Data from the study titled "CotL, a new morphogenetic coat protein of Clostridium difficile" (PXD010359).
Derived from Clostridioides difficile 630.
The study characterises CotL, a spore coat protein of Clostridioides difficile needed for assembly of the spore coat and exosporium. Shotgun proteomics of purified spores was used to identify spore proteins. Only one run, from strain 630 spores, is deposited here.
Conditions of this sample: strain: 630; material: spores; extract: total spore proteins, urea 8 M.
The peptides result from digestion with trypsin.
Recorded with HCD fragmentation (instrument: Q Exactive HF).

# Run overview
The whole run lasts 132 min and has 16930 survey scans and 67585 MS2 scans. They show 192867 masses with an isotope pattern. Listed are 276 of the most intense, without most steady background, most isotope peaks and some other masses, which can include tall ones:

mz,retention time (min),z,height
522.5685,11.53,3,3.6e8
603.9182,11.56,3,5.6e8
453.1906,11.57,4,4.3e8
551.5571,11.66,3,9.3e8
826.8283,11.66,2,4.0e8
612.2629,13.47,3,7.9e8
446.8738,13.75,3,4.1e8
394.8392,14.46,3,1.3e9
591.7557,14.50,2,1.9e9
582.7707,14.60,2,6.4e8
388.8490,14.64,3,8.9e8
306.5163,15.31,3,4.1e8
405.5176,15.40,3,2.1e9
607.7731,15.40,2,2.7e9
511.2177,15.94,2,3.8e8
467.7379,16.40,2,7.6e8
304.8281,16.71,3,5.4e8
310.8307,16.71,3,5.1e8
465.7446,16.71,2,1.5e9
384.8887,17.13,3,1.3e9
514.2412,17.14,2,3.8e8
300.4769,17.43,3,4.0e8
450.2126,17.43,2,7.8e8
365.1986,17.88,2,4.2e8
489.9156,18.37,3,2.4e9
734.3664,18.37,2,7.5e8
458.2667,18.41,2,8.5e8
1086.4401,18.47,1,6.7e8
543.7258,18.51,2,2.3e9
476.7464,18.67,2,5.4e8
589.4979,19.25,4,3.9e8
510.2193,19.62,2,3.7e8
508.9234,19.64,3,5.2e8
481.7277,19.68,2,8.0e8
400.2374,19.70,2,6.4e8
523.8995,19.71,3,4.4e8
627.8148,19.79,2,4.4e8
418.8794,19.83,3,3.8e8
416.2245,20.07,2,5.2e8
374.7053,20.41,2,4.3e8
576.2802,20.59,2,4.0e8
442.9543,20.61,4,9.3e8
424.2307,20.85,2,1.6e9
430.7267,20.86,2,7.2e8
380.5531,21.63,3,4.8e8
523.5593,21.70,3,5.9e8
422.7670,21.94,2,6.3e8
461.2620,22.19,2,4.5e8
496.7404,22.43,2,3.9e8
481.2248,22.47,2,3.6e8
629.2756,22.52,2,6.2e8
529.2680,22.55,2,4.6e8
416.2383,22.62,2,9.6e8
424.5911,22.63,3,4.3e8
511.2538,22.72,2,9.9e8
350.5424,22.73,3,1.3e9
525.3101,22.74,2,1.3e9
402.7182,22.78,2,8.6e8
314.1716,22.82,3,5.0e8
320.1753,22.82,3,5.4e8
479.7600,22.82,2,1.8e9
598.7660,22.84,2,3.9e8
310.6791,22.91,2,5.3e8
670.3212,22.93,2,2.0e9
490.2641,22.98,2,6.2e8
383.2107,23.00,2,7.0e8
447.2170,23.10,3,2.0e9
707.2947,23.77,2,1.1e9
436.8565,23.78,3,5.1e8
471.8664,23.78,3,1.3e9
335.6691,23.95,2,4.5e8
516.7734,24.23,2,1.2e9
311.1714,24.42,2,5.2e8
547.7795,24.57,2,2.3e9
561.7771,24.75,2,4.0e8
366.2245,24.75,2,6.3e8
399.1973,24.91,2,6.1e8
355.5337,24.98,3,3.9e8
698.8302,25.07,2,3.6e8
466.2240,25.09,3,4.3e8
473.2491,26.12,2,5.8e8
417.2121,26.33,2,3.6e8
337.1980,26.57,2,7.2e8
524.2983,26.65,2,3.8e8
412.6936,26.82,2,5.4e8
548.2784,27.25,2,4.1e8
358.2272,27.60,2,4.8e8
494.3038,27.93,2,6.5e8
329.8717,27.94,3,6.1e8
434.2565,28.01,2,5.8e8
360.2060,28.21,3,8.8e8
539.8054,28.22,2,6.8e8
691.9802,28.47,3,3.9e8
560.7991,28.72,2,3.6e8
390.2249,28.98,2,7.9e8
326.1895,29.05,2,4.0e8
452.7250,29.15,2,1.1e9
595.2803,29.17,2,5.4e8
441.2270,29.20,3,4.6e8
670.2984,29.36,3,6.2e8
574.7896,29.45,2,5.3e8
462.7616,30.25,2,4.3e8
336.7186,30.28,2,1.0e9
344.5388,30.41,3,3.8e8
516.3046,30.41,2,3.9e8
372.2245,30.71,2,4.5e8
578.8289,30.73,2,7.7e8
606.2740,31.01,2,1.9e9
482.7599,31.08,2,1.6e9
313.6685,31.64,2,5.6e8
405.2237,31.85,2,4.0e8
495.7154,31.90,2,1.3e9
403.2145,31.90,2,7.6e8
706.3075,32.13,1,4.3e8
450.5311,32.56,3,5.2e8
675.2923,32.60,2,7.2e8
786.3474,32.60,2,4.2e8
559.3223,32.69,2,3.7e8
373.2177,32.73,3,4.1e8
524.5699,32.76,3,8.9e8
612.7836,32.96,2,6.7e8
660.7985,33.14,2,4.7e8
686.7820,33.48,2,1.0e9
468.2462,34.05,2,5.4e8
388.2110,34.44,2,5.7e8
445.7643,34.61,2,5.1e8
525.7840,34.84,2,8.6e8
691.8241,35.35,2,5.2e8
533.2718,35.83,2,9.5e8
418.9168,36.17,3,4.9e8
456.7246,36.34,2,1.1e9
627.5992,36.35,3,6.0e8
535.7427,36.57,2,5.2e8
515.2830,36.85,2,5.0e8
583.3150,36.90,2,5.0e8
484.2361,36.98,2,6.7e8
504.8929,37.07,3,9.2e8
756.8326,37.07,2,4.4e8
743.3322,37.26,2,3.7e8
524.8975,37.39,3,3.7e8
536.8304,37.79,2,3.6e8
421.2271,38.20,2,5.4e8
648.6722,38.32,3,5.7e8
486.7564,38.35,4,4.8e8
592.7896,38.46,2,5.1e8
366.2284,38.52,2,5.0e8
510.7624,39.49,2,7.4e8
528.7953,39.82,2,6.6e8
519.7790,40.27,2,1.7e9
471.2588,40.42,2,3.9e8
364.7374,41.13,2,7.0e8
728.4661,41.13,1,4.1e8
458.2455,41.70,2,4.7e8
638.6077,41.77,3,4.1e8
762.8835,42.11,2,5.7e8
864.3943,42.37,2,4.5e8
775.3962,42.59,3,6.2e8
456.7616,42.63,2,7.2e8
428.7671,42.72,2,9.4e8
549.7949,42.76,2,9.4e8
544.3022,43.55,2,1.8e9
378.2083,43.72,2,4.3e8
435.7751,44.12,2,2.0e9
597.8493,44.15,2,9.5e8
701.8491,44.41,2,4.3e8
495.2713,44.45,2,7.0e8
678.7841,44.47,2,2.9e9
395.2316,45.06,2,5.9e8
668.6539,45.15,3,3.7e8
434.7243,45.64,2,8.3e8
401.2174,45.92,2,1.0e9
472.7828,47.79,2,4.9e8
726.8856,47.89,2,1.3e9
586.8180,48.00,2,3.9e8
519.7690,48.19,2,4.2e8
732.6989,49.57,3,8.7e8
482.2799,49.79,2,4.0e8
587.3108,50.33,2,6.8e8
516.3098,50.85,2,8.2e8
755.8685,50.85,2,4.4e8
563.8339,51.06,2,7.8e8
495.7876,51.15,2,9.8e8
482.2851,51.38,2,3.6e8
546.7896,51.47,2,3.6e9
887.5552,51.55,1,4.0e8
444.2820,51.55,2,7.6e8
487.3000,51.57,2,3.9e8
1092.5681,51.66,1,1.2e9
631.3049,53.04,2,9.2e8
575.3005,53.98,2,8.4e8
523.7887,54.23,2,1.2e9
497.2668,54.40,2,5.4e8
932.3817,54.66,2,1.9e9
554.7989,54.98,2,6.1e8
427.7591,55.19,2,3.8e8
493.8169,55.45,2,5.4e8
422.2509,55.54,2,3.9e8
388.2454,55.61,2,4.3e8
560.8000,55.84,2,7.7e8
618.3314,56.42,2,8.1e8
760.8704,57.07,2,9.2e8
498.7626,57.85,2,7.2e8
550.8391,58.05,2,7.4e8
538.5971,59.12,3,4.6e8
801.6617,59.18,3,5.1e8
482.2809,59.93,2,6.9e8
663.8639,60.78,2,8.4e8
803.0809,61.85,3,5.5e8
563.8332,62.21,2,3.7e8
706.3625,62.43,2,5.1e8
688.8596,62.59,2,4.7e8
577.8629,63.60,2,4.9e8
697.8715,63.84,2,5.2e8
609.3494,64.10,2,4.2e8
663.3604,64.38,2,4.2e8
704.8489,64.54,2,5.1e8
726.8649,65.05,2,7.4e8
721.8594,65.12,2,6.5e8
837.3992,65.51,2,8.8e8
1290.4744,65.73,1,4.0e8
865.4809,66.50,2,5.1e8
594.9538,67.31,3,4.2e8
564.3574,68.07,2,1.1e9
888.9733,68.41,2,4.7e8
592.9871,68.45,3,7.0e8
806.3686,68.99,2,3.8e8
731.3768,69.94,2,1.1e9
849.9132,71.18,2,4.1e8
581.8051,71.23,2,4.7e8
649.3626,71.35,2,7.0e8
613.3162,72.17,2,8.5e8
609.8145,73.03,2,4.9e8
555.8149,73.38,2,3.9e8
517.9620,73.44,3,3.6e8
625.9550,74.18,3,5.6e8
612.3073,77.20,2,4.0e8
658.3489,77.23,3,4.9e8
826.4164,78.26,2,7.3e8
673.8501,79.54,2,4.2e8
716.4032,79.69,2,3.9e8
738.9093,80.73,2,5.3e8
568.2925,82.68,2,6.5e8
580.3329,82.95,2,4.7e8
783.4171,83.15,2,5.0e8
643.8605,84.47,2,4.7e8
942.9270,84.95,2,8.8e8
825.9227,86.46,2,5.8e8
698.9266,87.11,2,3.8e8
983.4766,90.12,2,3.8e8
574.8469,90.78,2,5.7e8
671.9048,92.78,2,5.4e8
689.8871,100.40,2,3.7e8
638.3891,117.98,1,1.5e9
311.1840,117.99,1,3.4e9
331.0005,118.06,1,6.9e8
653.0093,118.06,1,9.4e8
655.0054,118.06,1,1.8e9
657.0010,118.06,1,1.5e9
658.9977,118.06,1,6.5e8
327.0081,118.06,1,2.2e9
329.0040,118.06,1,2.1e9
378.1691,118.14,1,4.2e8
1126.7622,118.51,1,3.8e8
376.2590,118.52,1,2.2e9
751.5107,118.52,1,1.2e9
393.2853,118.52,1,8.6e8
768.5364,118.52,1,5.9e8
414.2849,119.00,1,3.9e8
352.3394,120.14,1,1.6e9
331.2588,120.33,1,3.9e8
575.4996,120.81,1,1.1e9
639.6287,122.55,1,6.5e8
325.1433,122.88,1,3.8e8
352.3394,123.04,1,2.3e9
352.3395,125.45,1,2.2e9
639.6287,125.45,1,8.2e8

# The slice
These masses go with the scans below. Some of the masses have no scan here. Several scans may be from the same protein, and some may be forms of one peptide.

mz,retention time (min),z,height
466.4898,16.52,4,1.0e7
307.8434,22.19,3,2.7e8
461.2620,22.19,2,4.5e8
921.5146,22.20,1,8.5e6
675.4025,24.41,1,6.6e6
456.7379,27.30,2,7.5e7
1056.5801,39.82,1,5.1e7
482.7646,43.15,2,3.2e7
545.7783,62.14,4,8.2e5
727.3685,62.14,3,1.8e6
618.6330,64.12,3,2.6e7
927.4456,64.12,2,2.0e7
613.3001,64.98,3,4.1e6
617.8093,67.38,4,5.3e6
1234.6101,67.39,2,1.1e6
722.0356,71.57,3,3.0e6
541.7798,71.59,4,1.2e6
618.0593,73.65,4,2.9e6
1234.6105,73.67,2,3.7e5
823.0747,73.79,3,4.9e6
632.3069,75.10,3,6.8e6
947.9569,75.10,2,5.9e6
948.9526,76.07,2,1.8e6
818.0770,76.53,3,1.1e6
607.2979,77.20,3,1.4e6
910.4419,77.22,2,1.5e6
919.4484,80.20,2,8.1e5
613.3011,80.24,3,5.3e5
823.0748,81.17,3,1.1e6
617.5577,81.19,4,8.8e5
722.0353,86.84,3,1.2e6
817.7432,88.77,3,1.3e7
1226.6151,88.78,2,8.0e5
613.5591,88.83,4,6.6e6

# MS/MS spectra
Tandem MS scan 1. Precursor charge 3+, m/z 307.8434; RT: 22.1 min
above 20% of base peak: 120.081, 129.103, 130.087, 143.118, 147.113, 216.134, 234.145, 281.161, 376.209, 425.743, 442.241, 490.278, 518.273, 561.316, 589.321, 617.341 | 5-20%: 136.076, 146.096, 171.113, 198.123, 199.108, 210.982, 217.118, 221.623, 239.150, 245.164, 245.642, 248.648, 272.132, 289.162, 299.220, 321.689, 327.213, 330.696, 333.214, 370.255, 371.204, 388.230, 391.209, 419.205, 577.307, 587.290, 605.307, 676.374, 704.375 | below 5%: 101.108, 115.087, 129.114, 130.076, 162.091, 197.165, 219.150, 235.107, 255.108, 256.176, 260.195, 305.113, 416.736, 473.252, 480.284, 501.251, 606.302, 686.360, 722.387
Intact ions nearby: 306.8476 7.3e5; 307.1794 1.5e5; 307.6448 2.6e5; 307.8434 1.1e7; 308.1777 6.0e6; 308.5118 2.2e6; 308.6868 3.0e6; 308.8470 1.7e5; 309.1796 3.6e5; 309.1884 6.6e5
Annotated peaks:
129.103 y1-H2O
234.145 y2
130.087 y1-NH3
147.113 y1
143.118 a2
442.241 b4
518.273 internal-VRDF
120.081 F immonium
216.134 y2-H2O
425.743 y7²⁺
376.209 y6²⁺
371.204 internal-VRD
419.205 internal-RDF
333.214 y3
171.113 b2
199.108 y5³⁺
221.623 b4²⁺
299.220 a3
217.118 y2-NH3
327.213 b3
101.108 K immonium
256.176 internal-VR
480.284 y4
129.114 R immonium
416.736 y7-H2O²⁺
Peptide: AVRDFVSK, probability 99%

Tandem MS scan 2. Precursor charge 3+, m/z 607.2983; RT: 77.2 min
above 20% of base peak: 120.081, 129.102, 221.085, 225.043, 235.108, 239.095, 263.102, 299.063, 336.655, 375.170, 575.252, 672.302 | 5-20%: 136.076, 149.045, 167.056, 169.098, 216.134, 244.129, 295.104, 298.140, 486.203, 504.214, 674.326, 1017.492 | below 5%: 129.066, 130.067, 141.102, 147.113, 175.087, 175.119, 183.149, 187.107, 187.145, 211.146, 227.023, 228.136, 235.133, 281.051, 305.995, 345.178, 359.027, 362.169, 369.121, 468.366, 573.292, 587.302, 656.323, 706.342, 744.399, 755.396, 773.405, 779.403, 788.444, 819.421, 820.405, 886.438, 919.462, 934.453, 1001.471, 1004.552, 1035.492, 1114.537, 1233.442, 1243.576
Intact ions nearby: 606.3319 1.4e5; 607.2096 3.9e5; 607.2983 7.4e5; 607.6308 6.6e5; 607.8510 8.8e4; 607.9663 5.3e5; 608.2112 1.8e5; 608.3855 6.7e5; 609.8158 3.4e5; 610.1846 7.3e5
Annotated peaks:
672.302 y6
235.108 a2
336.655 y6²⁺
375.170 y3
129.102 y1-H2O
120.081 F immonium
263.102 b2
575.252 y5
298.140 internal-PAE
504.214 y4
486.203 y4-H2O
169.098 internal-PA
1017.492 b9-H2O
244.129 y2
216.134 internal-SK
141.102 internal-PA-CO
934.453 b8
706.342 b6
1001.471 y9
183.149 internal-LP-CO
886.438 y8
1114.537 y10
211.146 internal-LP
1243.576 y11
1035.492 b9
819.421 b7
147.113 y1
345.178 internal-SKE
779.403 y14²⁺
362.169 b3
187.107 internal-VS
Peptide: DFVSKELDTLPAEMD(-18.01)K, probability 90%

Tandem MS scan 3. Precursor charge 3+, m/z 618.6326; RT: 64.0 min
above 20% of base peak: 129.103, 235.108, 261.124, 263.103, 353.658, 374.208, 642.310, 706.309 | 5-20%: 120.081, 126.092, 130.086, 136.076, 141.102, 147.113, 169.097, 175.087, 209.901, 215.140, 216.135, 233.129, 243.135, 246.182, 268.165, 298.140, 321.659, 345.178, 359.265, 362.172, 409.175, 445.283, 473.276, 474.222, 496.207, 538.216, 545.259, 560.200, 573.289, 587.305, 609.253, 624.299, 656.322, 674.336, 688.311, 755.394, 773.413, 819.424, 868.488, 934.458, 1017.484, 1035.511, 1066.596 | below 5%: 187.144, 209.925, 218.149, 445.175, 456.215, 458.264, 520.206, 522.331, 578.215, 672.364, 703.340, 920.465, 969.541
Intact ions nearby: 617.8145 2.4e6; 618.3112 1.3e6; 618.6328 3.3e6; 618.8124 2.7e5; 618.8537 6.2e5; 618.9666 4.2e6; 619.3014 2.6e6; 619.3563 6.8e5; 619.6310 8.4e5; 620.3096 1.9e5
Compared with scan 2, this peptide measures about 34.00 Da heavier. The peaks in common include that scan's b2, b3, b7, b8, b9 and y1. Moved by the same mass, divided by the ion's charge: that scan's y3 to 409.175, y4 to 538.216, y5 to 609.253, y6 to 706.309, y6²⁺ to 353.658.
Annotated peaks:
706.309 y6
642.310 y6-CH4SO
235.108 a2
353.658 y6²⁺
129.103 y1-H2O
263.103 b2
609.253 y5
147.113 y1
1017.484 b9-H2O
120.081 F immonium
560.200 internal-PAEM(+15.99)D
545.259 y5-CH4SO
409.175 y3
819.424 b7
321.659 y6-CH4SO²⁺
141.102 internal-PA-CO
1035.511 b9
934.458 b8
215.140 internal-TL
538.216 y4
169.097 internal-PA
755.394 y7-CH4SO
345.178 y3-CH4SO
298.140 internal-PAE
130.086 y1-NH3
474.222 y4-CH4SO
216.135 internal-SK
362.172 b3
243.135 internal-EL
445.175 internal-PAEM(+15.99)
520.206 y4-H2O
703.340 y12²⁺
458.264 internal-SKEL
187.144 internal-TL-CO
Peptide: DFVSKELDTLPAEM(+15.99)DK, probability 99%

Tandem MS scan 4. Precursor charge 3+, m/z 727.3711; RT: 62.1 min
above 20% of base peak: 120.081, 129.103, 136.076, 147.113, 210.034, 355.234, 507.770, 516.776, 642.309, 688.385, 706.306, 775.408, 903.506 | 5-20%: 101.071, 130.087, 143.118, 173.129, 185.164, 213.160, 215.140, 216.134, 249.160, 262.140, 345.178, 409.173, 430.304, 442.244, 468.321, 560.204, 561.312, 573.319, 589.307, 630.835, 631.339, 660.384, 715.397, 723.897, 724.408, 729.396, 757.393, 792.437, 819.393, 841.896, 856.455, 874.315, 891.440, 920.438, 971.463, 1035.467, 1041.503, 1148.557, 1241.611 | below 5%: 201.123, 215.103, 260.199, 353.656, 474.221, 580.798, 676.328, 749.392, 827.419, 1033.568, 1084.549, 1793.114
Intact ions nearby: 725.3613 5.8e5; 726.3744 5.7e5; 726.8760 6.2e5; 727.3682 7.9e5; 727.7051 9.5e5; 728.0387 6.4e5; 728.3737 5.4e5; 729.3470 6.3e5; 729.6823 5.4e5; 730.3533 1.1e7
Compared with scan 3, this peptide measures about 326.22 Da heavier. Shared peaks include scan 3's y1, y3, y6 and y6²⁺. Shifted by that mass: scan 3's b2 to 589.307 (b5 here), b3 to 688.385 (b6 here).
Annotated peaks:
706.306 y6
129.103 y1-H2O
642.309 y6-CH4SO
688.385 b6
516.776 b9²⁺
775.408 b7
507.770 b9-H2O²⁺
147.113 y1
120.081 F immonium
903.506 b8
573.319 b10²⁺
920.438 y8
660.384 a6
1035.467 y9
589.307 b5
971.463 y9-CH4SO
631.339 b11²⁺ M+1
216.134 internal-SK
442.244 b4
819.393 y7
630.835 b11²⁺
560.204 internal-PAEM(+15.99)D
130.087 y1-NH3
143.118 a2
409.173 y3
215.140 internal-TL
345.178 y3-CH4SO
757.393 b7-H2O
262.140 y2
1148.557 y10
561.312 a5
729.396 b13-NH3²⁺
1084.549 y10-CH4SO
474.221 y4-CH4SO
353.656 y6²⁺
Peptide: AVRDFVSKELDTLPAEM(+15.99)DK, probability 99%

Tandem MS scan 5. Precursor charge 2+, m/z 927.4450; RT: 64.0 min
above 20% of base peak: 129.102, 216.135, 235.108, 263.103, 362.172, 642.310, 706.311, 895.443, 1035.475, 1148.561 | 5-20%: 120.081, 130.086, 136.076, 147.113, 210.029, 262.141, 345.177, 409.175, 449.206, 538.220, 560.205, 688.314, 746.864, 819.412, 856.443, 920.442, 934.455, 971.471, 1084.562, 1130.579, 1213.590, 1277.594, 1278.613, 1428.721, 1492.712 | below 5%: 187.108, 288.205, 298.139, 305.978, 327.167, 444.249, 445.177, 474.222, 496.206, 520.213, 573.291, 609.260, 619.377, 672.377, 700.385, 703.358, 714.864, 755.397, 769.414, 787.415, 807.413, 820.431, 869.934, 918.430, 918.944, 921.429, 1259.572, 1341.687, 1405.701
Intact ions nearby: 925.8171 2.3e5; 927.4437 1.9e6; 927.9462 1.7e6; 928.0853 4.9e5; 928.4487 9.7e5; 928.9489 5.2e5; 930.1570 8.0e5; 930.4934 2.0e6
The same neutral mass as scan 3, at another charge and at about the same time. Shared peaks include scan 3's b2, b3, b8, y1, y3, y4, y5 and y6.
Annotated peaks:
706.311 y6
642.310 y6-CH4SO
263.103 b2
235.108 a2
129.102 y1-H2O
216.135 internal-SK
1035.475 y9
362.172 b3
895.443 p-CH4SO²⁺
1277.594 y11
1213.590 y11-CH4SO
920.442 y8
971.471 y9-CH4SO
1084.562 y10-CH4SO
409.175 y3
345.177 y3-CH4SO
449.206 b4
147.113 y1
934.455 b8
560.205 internal-PAEM(+15.99)D
262.141 y2
1428.721 y13-CH4SO
746.864 y13²⁺
120.081 F immonium
538.220 y4
856.443 y8-CH4SO
130.086 y1-NH3
1492.712 y13
1130.579 b10-H2O
187.108 internal-VS
869.934 y15²⁺
703.358 y12²⁺
755.397 y7-CH4SO
714.864 y13-CH4SO²⁺
918.430 p-H2O²⁺
1341.687 y12-CH4SO
609.260 y5
445.177 internal-PAEM(+15.99)
918.944 p-NH3²⁺
444.249 internal-VSKE
298.139 internal-PAE
1405.701 y12
520.213 y4-H2O
474.222 y4-CH4SO
1259.572 y11-H2O
Peptide: DFVSKELDTLPAEM(+15.99)DK, probability 99%

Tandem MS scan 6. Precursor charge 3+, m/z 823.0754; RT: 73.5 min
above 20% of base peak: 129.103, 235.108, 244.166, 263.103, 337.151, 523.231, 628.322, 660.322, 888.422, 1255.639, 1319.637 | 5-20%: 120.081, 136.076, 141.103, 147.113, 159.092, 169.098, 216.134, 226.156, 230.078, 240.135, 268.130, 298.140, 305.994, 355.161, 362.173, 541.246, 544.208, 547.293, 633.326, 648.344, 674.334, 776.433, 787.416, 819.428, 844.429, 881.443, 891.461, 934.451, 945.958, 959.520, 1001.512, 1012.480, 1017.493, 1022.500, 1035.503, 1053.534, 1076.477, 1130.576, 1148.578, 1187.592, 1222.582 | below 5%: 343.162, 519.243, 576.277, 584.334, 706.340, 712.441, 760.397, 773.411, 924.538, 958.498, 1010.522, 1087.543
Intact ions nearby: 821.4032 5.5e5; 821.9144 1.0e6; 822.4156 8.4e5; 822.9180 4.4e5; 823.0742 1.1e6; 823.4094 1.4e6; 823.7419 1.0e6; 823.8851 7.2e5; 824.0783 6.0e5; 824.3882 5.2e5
Relative to scan 3, the neutral mass is about 613.33 Da heavier. The peaks in common include that scan's b2, b3, b7, b8, b9 and y1. Moved by the same mass, divided by the ion's charge: scan 3's y3 to 1022.500 (y9 here), y5 to 1222.582 (y11 here), y6 to 1319.637 (y12 here), y6²⁺ to 660.322 (y12²⁺ here).
Annotated peaks:
263.103 b2
235.108 a2
660.322 y12²⁺
244.166 y2
1319.637 y12
129.103 y1-H2O
1255.639 y12-CH4SO
628.322 y12-CH4SO²⁺
1001.512 y18-NH3²⁺
216.134 internal-SK
298.140 internal-PAE
648.344 y6
891.461 y8
1035.503 b9
1017.493 b9-H2O
1130.576 b10-H2O
1022.500 y9
776.433 y7
226.156 y2-H2O
1148.578 b10
141.103 internal-PA-CO
819.428 b7
147.113 y1
169.098 internal-PA
362.173 b3
544.208 internal-PAEMD
120.081 F immonium
945.958 y17²⁺
1222.582 y11
1053.534 y19²⁺
881.443 y16²⁺
934.451 b8
547.293 y5
958.498 y9-CH4SO
712.441 y7-CH4SO
706.340 b6
576.277 y10²⁺
1087.543 y10-CH4SO
Peptide: DFVSKELDTLPAEMDKTGVM(+15.99)PK, probability 99%

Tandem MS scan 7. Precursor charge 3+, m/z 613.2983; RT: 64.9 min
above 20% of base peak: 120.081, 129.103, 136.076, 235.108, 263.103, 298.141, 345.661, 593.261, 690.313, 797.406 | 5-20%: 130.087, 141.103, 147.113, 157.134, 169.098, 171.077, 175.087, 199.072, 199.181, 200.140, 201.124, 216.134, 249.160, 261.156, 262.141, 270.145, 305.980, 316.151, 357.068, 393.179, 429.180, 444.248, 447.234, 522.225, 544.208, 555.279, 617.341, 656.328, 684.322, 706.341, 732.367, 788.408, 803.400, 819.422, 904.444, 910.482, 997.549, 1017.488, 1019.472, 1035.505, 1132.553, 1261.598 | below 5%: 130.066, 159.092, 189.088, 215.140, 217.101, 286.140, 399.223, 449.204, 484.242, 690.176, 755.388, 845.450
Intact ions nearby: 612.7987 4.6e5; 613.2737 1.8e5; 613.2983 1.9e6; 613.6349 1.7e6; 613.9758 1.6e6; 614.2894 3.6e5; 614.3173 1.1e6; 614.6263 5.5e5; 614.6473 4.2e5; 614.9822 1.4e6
Against scan 5, the neutral mass is about 16.00 Da lighter. The peaks in common include scan 5's b2, b4, y1 and y2. Shifted by that mass: that scan's y3 to 393.179, y4 to 522.225, y5 to 593.261, y6 to 690.313, y8 to 904.444.
Annotated peaks:
690.313 y6
235.108 a2
129.103 y1-H2O
298.141 internal-PAE
345.661 y6²⁺
263.103 b2
120.081 F immonium
593.261 y5
544.208 internal-PAEMD
147.113 y1
1019.472 y9
393.179 y3
216.134 internal-SK
522.225 y4
803.400 y7
169.098 internal-PA
706.341 b6
130.087 y1-NH3
1132.553 y10
904.444 y8
262.141 y2
429.180 internal-PAEM
1017.488 b9-H2O
141.103 internal-PA-CO
1261.598 y11
1035.505 b9
444.248 internal-VSKE
788.408 y14²⁺
819.422 b7
215.140 internal-TL
449.204 b4
Peptide: DFVSKELDTLPAEMDK, probability 99%

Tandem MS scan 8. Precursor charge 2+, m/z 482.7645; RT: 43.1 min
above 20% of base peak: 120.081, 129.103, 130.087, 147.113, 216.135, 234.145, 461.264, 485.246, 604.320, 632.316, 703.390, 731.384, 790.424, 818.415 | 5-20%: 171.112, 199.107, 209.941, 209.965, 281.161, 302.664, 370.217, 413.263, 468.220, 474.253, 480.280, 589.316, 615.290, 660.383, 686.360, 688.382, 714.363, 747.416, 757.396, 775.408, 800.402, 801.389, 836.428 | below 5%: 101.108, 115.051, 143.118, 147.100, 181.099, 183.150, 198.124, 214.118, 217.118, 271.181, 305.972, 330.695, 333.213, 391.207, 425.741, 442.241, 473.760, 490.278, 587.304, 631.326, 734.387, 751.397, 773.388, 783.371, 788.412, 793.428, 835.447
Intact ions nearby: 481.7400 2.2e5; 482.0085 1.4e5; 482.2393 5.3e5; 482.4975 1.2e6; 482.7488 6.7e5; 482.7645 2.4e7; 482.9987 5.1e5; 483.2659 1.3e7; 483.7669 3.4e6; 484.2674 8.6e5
Compared with scan 1, this peptide measures about 43.01 Da heavier. Shared peaks include scan 1's y1, y2, y3, y4 and y7²⁺. Shifted by that mass: scan 1's b2 to 214.118, b3 to 370.217, b4 to 485.246.
Annotated peaks:
632.316 b5
234.145 y2
129.103 y1-H2O
731.384 b6
147.113 y1
130.087 y1-NH3
703.390 a6
485.246 b4
216.135 y2-H2O
818.415 b7
120.081 F immonium
604.320 a5
790.424 a7
474.253 p-NH3²⁺
714.363 b6-NH3
615.290 b5-NH3
468.220 b4-NH3
800.402 b7-H2O
370.217 b3
801.389 b7-NH3
480.280 y4
734.387 y6-NH3
333.213 y3
473.760 p-H2O²⁺
115.051 b1
217.118 y2-NH3
101.108 K immonium
214.118 b2
425.741 y7²⁺
Peptide: (+43.01)-AVRDFVSK, probability 90%

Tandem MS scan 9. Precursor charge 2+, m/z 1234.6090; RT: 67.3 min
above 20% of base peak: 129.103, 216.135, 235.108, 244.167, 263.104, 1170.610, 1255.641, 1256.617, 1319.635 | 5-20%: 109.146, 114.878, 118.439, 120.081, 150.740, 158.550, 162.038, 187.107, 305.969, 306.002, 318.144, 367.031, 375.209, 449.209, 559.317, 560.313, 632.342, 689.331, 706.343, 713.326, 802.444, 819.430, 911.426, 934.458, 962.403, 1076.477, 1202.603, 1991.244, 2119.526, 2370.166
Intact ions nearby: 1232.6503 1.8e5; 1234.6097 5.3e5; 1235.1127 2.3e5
Annotated peaks:
1319.635 y12
263.104 b2
1255.641 y12-CH4SO
129.103 y1-H2O
235.108 a2
244.167 y2
632.342 y6
375.209 y3
706.343 b6
934.458 b8
819.430 b7
449.209 b4
120.081 F immonium
Peptide: DFVSKELDTLPAEM(+15.99)DKTGVMPK at M+1, probability 90%

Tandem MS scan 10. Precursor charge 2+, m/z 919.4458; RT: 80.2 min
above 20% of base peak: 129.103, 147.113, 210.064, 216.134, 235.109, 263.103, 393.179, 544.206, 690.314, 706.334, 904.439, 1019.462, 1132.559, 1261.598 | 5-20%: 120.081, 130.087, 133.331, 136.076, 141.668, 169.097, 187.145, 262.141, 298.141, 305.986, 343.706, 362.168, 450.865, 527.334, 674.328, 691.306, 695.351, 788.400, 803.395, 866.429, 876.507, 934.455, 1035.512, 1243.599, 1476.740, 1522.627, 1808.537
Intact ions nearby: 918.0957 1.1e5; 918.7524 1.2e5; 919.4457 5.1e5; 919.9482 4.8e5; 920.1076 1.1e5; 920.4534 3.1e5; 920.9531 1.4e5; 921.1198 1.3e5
Same neutral mass as scan 7, at another charge, but 15 min later. Recurring here: that scan's y3, y6, y7, y8, y9, y10, y11 and y14²⁺.
Annotated peaks:
690.314 y6
235.109 a2
129.103 y1-H2O
263.103 b2
216.134 internal-SK
1261.598 y11
1019.462 y9
1132.559 y10
904.439 y8
147.113 y1
544.206 internal-PAEMD
393.179 y3
706.334 b6
803.395 y7
262.141 y2
362.168 b3
1476.740 y13
788.400 y14²⁺
1243.599 y11-H2O
169.097 internal-PA
130.087 y1-NH3
695.351 y12²⁺
934.455 b8
1035.512 b9
120.081 F immonium
298.141 internal-PAE
Peptide: DFVSKELDTLPAEMDK, probability 99%

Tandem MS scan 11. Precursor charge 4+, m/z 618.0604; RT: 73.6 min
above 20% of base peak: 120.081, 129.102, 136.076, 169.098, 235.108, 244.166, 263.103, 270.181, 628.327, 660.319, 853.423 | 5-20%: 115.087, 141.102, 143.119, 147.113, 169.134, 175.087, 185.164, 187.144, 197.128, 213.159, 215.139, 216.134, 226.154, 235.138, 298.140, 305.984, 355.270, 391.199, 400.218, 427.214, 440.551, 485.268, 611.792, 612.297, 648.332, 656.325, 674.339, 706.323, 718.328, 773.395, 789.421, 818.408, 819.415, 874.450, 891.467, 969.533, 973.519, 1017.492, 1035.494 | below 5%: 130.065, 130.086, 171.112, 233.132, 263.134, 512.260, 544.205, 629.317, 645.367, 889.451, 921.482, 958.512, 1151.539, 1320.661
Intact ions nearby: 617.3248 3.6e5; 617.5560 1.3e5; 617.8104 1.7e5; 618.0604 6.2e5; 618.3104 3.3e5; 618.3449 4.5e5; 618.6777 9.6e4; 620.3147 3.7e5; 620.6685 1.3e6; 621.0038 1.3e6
Annotated peaks:
235.108 a2
660.319 y12²⁺
129.102 y1-H2O
120.081 F immonium
263.103 b2
244.166 y2
612.297 y11²⁺ M+1
298.140 internal-PAE
874.450 y8-NH3
891.467 y8
1017.492 b9-H2O
226.154 y2-H2O
648.332 y6
1035.494 b9
147.113 y1
611.792 y11²⁺
819.415 b7
440.551 y12³⁺
391.199 y3
130.086 y1-NH3
1151.539 y10
544.205 internal-PAEMD
Peptide: DFVSKELDTLPAEMDKTGVM(+15.99)PK at M+2, probability 99%

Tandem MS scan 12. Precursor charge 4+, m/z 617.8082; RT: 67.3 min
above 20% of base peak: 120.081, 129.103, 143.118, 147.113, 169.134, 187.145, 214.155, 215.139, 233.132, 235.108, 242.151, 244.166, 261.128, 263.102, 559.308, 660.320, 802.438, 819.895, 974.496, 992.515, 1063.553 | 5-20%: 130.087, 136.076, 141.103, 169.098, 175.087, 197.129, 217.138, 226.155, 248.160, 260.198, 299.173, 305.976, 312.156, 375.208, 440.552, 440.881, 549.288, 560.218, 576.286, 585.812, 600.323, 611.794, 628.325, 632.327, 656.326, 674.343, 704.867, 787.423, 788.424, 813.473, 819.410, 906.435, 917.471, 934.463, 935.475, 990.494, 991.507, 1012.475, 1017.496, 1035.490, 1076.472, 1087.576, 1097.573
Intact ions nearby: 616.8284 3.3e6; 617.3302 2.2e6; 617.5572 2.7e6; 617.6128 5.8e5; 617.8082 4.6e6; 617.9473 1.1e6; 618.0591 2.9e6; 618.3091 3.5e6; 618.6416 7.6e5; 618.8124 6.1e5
Annotated peaks:
235.108 a2
660.320 y12²⁺
244.166 y2
129.103 y1-H2O
147.113 y1
263.102 b2
120.081 F immonium
628.325 y12-CH4SO²⁺
130.087 y1-NH3
226.155 y2-H2O
375.208 y3
576.286 y10²⁺
611.794 y11²⁺
1035.490 b9
934.463 b8
1017.496 b9-H2O
440.552 y12³⁺
Peptide: DFVSKELDTLPAEM(+15.99)DKTGVMPK at M+1, probability 90%

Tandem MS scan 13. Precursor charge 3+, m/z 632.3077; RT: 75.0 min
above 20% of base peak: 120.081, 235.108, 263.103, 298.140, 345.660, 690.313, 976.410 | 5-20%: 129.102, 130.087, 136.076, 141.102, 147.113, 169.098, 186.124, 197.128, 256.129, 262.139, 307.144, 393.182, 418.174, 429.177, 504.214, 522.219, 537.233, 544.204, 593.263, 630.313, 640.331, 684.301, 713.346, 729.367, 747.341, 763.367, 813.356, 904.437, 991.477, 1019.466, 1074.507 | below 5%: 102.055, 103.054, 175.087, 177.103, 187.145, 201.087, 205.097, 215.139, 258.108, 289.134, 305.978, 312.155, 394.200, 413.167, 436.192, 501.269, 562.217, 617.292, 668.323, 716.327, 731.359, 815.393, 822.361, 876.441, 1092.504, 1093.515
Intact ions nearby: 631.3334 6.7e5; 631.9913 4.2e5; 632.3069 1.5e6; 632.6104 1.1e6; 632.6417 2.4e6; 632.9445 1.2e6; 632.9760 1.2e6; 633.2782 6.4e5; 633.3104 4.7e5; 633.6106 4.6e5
Relative to scan 10, this peptide measures about 57.02 Da heavier. Shared peaks include that scan's b2, y1, y2, y3, y6, y8 and y9. Shifted by that mass: scan 10's b6 to 763.367, b8 to 991.477.
Annotated peaks:
690.313 y6
120.081 F immonium
235.108 a2
345.660 y6²⁺
298.140 internal-PAE
263.103 b2
393.182 y3
544.204 internal-PAEMD
147.113 y1
593.263 y5
129.102 y1-H2O
169.098 internal-PA
141.102 internal-PA-CO
763.367 b6
522.219 y4
262.139 y2
1074.507 b9-H2O
130.087 y1-NH3
991.477 b8
429.177 internal-PAEM
1019.466 y9
504.214 y4-H2O
904.437 y8
197.128 internal-TL-H2O
876.441 b7
1093.515 b9 M+1
501.269 internal-VSK(+57.02)E
187.145 internal-TL-CO
201.087 internal-AE
617.292 b5-NH3
215.139 internal-TL
1092.504 b9
102.055 E immonium
Peptide: DFVSK(+57.02)ELDTLPAEMDK, probability 60% / DFVSKE(+57.02)LDTLPAEMDK, probability 10%
Localization is not certain.

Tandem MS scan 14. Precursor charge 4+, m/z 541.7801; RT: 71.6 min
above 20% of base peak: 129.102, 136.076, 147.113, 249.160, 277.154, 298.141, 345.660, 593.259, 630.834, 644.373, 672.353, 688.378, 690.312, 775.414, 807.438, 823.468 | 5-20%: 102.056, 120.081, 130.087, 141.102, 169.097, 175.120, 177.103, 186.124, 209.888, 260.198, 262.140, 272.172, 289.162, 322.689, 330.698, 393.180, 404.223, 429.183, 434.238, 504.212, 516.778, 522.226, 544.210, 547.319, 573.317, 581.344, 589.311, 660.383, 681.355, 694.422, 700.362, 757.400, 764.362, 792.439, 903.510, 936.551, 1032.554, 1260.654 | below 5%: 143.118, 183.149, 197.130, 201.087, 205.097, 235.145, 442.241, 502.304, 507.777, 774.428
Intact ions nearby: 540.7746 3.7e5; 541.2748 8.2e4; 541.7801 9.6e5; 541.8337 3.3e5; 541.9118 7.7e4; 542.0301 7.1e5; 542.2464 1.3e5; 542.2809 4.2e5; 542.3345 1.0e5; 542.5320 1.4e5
Compared with scan 4, the neutral mass is about 16.00 Da lighter. The peaks in common include scan 4's b6, b7, b8, b9²⁺, b10²⁺, b11²⁺, y1 and y2. Moved by the same mass, divided by the ion's charge: scan 4's y3 to 393.180, y6 to 690.312, y6²⁺ to 345.660.
Annotated peaks:
690.312 y6
345.660 y6²⁺
688.378 b6
129.102 y1-H2O
147.113 y1
593.259 y5
298.141 internal-PAE
775.414 b7
672.353 b12-H2O²⁺
630.834 b11²⁺
544.210 internal-PAEMD
120.081 F immonium
393.180 y3
141.102 internal-PA-CO
169.097 internal-PA
589.311 b5
130.087 y1-NH3
522.226 y4
573.317 b10²⁺
262.140 y2
681.355 b12²⁺
660.383 a6
903.510 b8
429.183 internal-PAEM
757.400 b7-H2O
516.778 b9²⁺
504.212 y4-H2O
1032.554 b9
102.056 E immonium
1260.654 b11
201.087 internal-AE
507.777 b9-H2O²⁺
442.241 b4
143.118 a2
Peptide: AVRDFVSKELDTLPAEMDK, probability 99%

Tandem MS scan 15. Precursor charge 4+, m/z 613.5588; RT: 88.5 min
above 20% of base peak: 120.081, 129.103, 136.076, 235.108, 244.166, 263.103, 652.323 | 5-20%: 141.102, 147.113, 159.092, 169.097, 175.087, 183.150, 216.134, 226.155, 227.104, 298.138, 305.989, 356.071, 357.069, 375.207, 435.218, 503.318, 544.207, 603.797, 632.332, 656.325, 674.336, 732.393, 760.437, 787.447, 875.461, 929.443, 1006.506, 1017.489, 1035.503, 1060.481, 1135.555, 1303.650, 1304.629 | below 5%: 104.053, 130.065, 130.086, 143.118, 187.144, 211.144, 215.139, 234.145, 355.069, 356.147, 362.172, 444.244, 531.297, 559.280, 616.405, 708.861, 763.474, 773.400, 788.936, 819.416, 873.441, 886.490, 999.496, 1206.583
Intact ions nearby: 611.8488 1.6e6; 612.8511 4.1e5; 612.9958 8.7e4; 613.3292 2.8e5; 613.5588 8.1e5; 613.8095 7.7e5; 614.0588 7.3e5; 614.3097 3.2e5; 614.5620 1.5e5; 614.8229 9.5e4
Relative to scan 6, this peptide measures about 16.00 Da lighter. Recurring here: scan 6's b2, b3, b7, b9, y1 and y2. Moved by the same mass: that scan's y5 to 531.297, y7 to 760.437, y8 to 875.461, y9 to 1006.506, y11 to 1206.583.
Annotated peaks:
235.108 a2
652.323 y12²⁺
244.166 y2
129.103 y1-H2O
120.081 F immonium
263.103 b2
147.113 y1
298.138 internal-PAE
141.102 internal-PA-CO
1135.555 y10
1303.650 y12
169.097 internal-PA
216.134 internal-SK
226.155 y2-H2O
1035.503 b9
183.150 internal-LP-CO
603.797 y11²⁺
1006.506 y9
435.218 y12³⁺
1017.489 b9-H2O
375.207 y3
875.461 y8
544.207 internal-PAEMD
760.437 y7
929.443 y17-NH3²⁺
130.086 y1-NH3
1206.583 y11
708.861 y13²⁺
444.244 internal-VSKE
187.144 internal-TL-CO
531.297 y5
215.139 internal-TL
211.144 internal-LP
104.053 M immonium
819.416 b7
559.280 b5-H2O
873.441 y16²⁺
362.172 b3
Peptide: DFVSKELDTLPAEMDKTGVMPK, probability 99%

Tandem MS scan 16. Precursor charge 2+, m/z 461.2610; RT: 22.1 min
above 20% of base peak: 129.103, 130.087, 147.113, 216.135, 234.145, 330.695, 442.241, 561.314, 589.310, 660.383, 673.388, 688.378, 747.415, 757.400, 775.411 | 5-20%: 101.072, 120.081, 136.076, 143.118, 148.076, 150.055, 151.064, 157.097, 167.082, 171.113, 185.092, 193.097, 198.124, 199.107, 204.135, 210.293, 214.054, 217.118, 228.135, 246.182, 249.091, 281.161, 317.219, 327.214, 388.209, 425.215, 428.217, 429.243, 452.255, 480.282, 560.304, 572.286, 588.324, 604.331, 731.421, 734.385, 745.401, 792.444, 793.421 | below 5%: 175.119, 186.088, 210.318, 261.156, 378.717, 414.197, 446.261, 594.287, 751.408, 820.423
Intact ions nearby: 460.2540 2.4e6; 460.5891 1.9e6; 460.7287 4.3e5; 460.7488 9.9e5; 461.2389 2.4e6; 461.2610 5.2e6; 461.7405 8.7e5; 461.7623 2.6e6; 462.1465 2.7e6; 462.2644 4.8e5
The same neutral mass as scan 1, at another charge and at about the same time. The peaks in common include scan 1's b2, b3, b4, y1, y2 and y4.
Annotated peaks:
129.103 y1-H2O
688.378 b6
589.310 b5
660.383 a6
147.113 y1
234.145 y2
130.087 y1-NH3
442.241 b4
775.411 b7
216.135 y2-H2O
747.415 a7
561.314 a5
757.400 b7-H2O
143.118 a2
120.081 F immonium
734.385 y6-NH3
171.113 b2
480.282 y4
327.214 b3
452.255 p-H2O²⁺
425.215 b4-NH3
388.209 b7²⁺
572.286 b5-NH3
217.118 y2-NH3
751.408 y6
Peptide: AVRDFVSK, probability 99%

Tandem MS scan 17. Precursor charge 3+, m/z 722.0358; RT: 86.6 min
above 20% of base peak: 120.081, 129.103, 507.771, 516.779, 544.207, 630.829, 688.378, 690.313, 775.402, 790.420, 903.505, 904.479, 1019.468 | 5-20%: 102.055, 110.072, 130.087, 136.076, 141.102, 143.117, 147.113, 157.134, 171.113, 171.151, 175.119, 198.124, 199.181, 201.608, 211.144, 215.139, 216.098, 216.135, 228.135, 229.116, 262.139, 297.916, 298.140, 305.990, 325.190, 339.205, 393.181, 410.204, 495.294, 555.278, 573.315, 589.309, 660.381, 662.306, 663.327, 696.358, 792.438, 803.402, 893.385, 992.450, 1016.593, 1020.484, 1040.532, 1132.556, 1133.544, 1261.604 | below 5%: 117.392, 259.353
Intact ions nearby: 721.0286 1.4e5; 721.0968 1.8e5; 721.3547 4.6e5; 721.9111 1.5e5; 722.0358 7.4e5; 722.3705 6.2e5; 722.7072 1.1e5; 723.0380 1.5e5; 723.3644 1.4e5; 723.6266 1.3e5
The same neutral mass as scan 14, at another charge, but 15 min later. Recurring here: scan 14's b8, b9²⁺, b10²⁺, b11²⁺, y1, y2, y3 and y6.
Annotated peaks:
690.313 y6
129.103 y1-H2O
903.505 b8
688.378 b6
775.402 b7
507.771 b9-H2O²⁺
544.207 internal-PAEMD
1019.468 y9
120.081 F immonium
516.779 b9²⁺
630.829 b11²⁺
130.087 y1-NH3
298.140 internal-PAE
1132.556 y10
215.139 internal-TL
147.113 y1
262.139 y2
660.381 a6
171.113 b2
803.402 y7
589.309 b5
216.135 internal-SK
393.181 y3
102.055 E immonium
1261.604 y11
229.116 internal-LD
198.124 internal-SK-H2O
573.315 b10²⁺
211.144 internal-LP
143.117 a2
Peptide: AVRDFVSKELDTLPAEMDK, probability 99%

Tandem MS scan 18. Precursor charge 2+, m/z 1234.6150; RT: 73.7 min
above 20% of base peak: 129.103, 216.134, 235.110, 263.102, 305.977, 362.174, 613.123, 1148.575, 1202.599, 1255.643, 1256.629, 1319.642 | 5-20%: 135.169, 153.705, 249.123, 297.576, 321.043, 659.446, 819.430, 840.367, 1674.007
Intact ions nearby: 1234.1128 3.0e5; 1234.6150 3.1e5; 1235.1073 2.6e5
Annotated peaks:
1319.642 y12
1255.643 y12-CH4SO
129.103 y1-H2O
263.102 b2
362.174 b3
1148.575 b10
235.110 a2
819.430 b7
Peptide: DFVSKELDTLPAEMDKTGVM(+15.99)PK at M+1, probability 30% / DFVSKELDTLPAEM(+15.99)DKTGVMPK at M+1, probability 30%
Localization is not certain.

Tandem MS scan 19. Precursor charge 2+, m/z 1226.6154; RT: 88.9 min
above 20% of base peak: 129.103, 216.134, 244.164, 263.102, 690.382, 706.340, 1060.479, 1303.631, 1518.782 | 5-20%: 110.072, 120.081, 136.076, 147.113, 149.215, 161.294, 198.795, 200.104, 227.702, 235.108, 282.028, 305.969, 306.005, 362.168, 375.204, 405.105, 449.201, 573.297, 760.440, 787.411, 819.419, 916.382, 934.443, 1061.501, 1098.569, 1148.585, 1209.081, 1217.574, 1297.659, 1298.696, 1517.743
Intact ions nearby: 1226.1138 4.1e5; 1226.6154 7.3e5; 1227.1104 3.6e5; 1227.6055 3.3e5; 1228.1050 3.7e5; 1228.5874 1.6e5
Annotated peaks:
1303.631 y12
129.103 y1-H2O
216.134 internal-SK
706.340 b6
263.102 b2
244.164 y2
235.108 a2
760.440 y7
362.168 b3
1517.743 y14
1148.585 b10
934.443 b8
375.204 y3
819.419 b7
147.113 y1
1217.574 p-NH3²⁺
120.081 F immonium
449.201 b4
Peptide: DFVSKELDTLPAEMDKTGVMPK at M+1, probability 99%

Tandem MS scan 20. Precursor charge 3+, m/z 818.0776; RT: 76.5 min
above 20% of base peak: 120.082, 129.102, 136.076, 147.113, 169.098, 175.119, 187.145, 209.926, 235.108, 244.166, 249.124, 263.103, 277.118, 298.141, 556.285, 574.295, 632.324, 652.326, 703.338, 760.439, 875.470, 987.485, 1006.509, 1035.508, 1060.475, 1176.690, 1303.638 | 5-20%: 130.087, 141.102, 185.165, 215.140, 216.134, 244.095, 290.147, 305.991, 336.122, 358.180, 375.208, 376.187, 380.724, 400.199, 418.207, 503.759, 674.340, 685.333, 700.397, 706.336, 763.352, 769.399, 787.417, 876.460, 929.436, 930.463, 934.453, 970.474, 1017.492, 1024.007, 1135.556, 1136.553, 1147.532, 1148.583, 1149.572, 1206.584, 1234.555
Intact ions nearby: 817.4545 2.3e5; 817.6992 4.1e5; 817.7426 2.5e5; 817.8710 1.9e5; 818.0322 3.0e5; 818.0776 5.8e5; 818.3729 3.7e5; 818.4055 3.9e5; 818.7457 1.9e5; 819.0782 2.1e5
Annotated peaks:
1303.638 y12
244.166 y2
129.102 y1-H2O
652.326 y12²⁺
875.470 y8
263.103 b2
235.108 a2
120.082 F immonium
169.098 internal-PA
298.141 internal-PAE
187.145 internal-TL-CO
760.439 y7
1006.509 y9
147.113 y1
1035.508 b9
215.140 internal-TL
1017.492 b9-H2O
358.180 y3-NH3
934.453 b8
216.134 internal-SK
1148.583 b10
141.102 internal-PA-CO
130.087 y1-NH3
1136.553 y10 M+1
375.208 y3
1135.556 y10
706.336 b6
503.759 y9²⁺
1206.584 y11
380.724 y7²⁺
Peptide: DFVSKELDTLPAEMDKTGVMPK at M+1, probability 99%

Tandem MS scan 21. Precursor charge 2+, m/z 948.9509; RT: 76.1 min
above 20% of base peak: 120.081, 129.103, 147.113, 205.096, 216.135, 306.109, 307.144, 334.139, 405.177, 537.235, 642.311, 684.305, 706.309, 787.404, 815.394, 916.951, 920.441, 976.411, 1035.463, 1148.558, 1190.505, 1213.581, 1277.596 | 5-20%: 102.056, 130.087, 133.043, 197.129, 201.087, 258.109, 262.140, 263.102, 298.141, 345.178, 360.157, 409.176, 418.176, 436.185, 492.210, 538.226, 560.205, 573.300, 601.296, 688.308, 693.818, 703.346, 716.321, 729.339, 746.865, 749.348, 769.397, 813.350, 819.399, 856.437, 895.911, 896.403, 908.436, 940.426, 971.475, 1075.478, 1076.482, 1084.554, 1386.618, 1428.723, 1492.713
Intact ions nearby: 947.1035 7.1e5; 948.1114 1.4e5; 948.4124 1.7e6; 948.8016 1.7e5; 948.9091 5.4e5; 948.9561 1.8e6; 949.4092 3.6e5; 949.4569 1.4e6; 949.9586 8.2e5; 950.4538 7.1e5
Against scan 3, this peptide measures about 43.01 Da heavier. The peaks in common include that scan's y1, y3, y6 and y12²⁺. Moved by the same mass: scan 3's b2 to 306.109, b3 to 405.177.
Annotated peaks:
706.309 y6
120.081 F immonium
306.109 b2
642.311 y6-CH4SO
129.103 y1-H2O
405.177 b3
216.135 internal-SK
147.113 y1
1148.558 y10
1035.463 y9
920.441 y8
1277.596 y11
916.951 p-CH4SO²⁺
971.475 y9-CH4SO
409.176 y3
130.087 y1-NH3
1428.723 y13-CH4SO
345.178 y3-CH4SO
1084.554 y10-CH4SO
1492.713 y13
749.348 b6
819.399 y7
560.205 internal-PAEM(+15.99)D
856.437 y8-CH4SO
703.346 y12²⁺
298.141 internal-PAE
492.210 b4
102.056 E immonium
262.140 y2
746.865 y13²⁺
201.087 internal-AE
Peptide: (+43.01)-DFVSKELDTLPAEM(+15.99)DK, probability 90%

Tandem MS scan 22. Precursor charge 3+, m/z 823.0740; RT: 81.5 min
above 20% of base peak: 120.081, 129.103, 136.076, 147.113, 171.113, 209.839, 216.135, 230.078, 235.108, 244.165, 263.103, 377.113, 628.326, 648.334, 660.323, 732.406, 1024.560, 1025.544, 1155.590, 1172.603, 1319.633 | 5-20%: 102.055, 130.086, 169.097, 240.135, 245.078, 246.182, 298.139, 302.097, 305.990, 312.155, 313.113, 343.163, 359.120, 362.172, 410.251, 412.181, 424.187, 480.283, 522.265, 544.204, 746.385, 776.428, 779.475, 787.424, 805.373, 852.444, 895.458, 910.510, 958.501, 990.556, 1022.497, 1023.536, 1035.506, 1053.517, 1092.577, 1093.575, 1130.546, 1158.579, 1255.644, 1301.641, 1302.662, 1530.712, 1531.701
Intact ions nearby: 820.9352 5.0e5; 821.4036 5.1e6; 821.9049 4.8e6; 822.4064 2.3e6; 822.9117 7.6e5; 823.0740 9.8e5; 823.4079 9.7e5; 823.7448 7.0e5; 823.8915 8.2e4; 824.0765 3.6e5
Same precursor as scan 6, but 8 min later. The peaks in common include that scan's y1, y2, y6, y7, y9, y12, y12²⁺ and y19²⁺.
Annotated peaks:
129.103 y1-H2O
263.103 b2
660.323 y12²⁺
235.108 a2
1319.633 y12
147.113 y1
244.165 y2
648.334 y6
120.081 F immonium
298.139 internal-PAE
1053.517 y19²⁺
362.172 b3
130.086 y1-NH3
958.501 y9-CH4SO
1035.506 b9
102.055 E immonium
1022.497 y9
776.428 y7
1301.641 y12-H2O
1158.579 y11-CH4SO
544.204 internal-PAEMD
Peptide: DFVSKELDTLPAEMDKTGVM(+15.99)PK, probability 85%

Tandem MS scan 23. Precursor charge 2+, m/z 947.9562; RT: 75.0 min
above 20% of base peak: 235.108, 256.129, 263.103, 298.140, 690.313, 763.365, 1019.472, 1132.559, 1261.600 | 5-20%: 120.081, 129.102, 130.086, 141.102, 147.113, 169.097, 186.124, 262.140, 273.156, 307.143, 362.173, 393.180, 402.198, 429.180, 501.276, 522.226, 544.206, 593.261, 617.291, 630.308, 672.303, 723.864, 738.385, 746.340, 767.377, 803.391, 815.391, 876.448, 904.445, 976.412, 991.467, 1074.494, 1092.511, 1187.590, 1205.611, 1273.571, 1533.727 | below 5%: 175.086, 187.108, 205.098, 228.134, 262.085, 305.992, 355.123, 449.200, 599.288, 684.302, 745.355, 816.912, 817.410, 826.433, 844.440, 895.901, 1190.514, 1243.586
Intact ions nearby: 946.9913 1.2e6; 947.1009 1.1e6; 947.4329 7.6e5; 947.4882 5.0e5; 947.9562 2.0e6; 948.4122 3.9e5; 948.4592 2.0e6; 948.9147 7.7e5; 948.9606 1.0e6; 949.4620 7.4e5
Against scan 10, this peptide measures about 57.02 Da heavier. Recurring here: that scan's y2, y3, y6, y7, y8, y9, y10 and y11. Moved by the same mass, divided by the ion's charge: that scan's b6 to 763.365, b8 to 991.467, b9 to 1092.511, y12²⁺ to 723.864, y14²⁺ to 816.912.
Annotated peaks:
690.313 y6
263.103 b2
235.108 a2
1132.559 y10
1261.600 y11
1019.472 y9
763.365 b6
298.140 internal-PAE
147.113 y1
904.445 y8
393.180 y3
129.102 y1-H2O
544.206 internal-PAEMD
169.097 internal-PA
262.140 y2
991.467 b8
1205.611 b10
803.391 y7
1187.590 b10-H2O
876.448 b7
522.226 y4
723.864 y12²⁺
362.173 b3
767.377 y13²⁺
141.102 internal-PA-CO
120.081 F immonium
672.303 y6-H2O
130.086 y1-NH3
746.340 b6-NH3
429.180 internal-PAEM
273.156 internal-SK(+57.02)
593.261 y5
402.198 internal-SK(+57.02)E
1092.511 b9
617.291 b5-NH3
1243.586 y11-H2O
817.410 y14²⁺ M+1
449.200 b4
745.355 b6-H2O
187.108 internal-VS
816.912 y14²⁺
Peptide: DFVSK(+57.02)ELDTLPAEMDK, probability 90%

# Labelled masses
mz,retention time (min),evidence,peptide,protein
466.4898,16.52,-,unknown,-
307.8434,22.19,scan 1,AVRDFVSK,acdB
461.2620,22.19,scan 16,AVRDFVSK,acdB
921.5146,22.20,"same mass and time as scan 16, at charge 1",AVRDFVSK,acdB
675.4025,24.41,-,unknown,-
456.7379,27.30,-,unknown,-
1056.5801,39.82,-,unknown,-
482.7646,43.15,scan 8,(+43.01)-AVRDFVSK,acdB
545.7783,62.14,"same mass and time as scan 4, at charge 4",AVRDFVSKELDTLPAEM(+15.99)DK,acdB
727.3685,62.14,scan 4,AVRDFVSKELDTLPAEM(+15.99)DK,acdB
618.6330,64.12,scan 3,DFVSKELDTLPAEM(+15.99)DK,acdB
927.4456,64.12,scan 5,DFVSKELDTLPAEM(+15.99)DK,acdB
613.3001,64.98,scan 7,DFVSKELDTLPAEMDK,acdB
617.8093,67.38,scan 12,DFVSKELDTLPAEM(+15.99)DKTGVMPK at M+1,acdB
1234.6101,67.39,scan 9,DFVSKELDTLPAEM(+15.99)DKTGVMPK at M+1,acdB
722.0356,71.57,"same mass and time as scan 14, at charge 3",AVRDFVSKELDTLPAEMDK,acdB
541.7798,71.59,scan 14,AVRDFVSKELDTLPAEMDK,acdB
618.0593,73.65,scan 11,DFVSKELDTLPAEMDKTGVM(+15.99)PK at M+2,acdB
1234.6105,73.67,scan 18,DFVSKELDTLPAEMDKTGVM(+15.99)PK at M+1 (only a guess),"acdB, if the peptide is right"
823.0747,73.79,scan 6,DFVSKELDTLPAEMDKTGVM(+15.99)PK,acdB
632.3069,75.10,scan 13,DFVSK(+57.02)ELDTLPAEMDK (uncertain),"acdB, if the peptide is right"
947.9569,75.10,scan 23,DFVSK(+57.02)ELDTLPAEMDK,acdB
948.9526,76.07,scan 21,(+43.01)-DFVSKELDTLPAEM(+15.99)DK,acdB
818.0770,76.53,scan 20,DFVSKELDTLPAEMDKTGVMPK at M+1,acdB
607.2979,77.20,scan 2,DFVSKELDTLPAEMD(-18.01)K,acdB
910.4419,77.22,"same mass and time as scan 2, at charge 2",DFVSKELDTLPAEMD(-18.01)K,acdB
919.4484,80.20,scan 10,DFVSKELDTLPAEMDK,acdB
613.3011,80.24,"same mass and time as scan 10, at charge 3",DFVSKELDTLPAEMDK,acdB
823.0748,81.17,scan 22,DFVSKELDTLPAEMDKTGVM(+15.99)PK,acdB
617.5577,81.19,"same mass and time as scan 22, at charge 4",DFVSKELDTLPAEMDKTGVM(+15.99)PK,acdB
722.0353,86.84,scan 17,AVRDFVSKELDTLPAEMDK,acdB
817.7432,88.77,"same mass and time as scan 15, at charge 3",DFVSKELDTLPAEMDKTGVMPK,acdB
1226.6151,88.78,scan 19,DFVSKELDTLPAEMDKTGVMPK at M+1,acdB
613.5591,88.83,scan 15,DFVSKELDTLPAEMDKTGVMPK,acdB

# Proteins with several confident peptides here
- Scans 1, 2, 3, 4, 5, 6, 7, 8, 9, 10, 11, 12, 14, 15, 16, 17, 19, 20, 21, 22 and 23: 4 peptides of Acyl-CoA dehydrogenase, short-chain specific (acdB, Q188I5). These scans cover residues 13-37 of its 377 residues. Scans 13 and 18 may belong here too.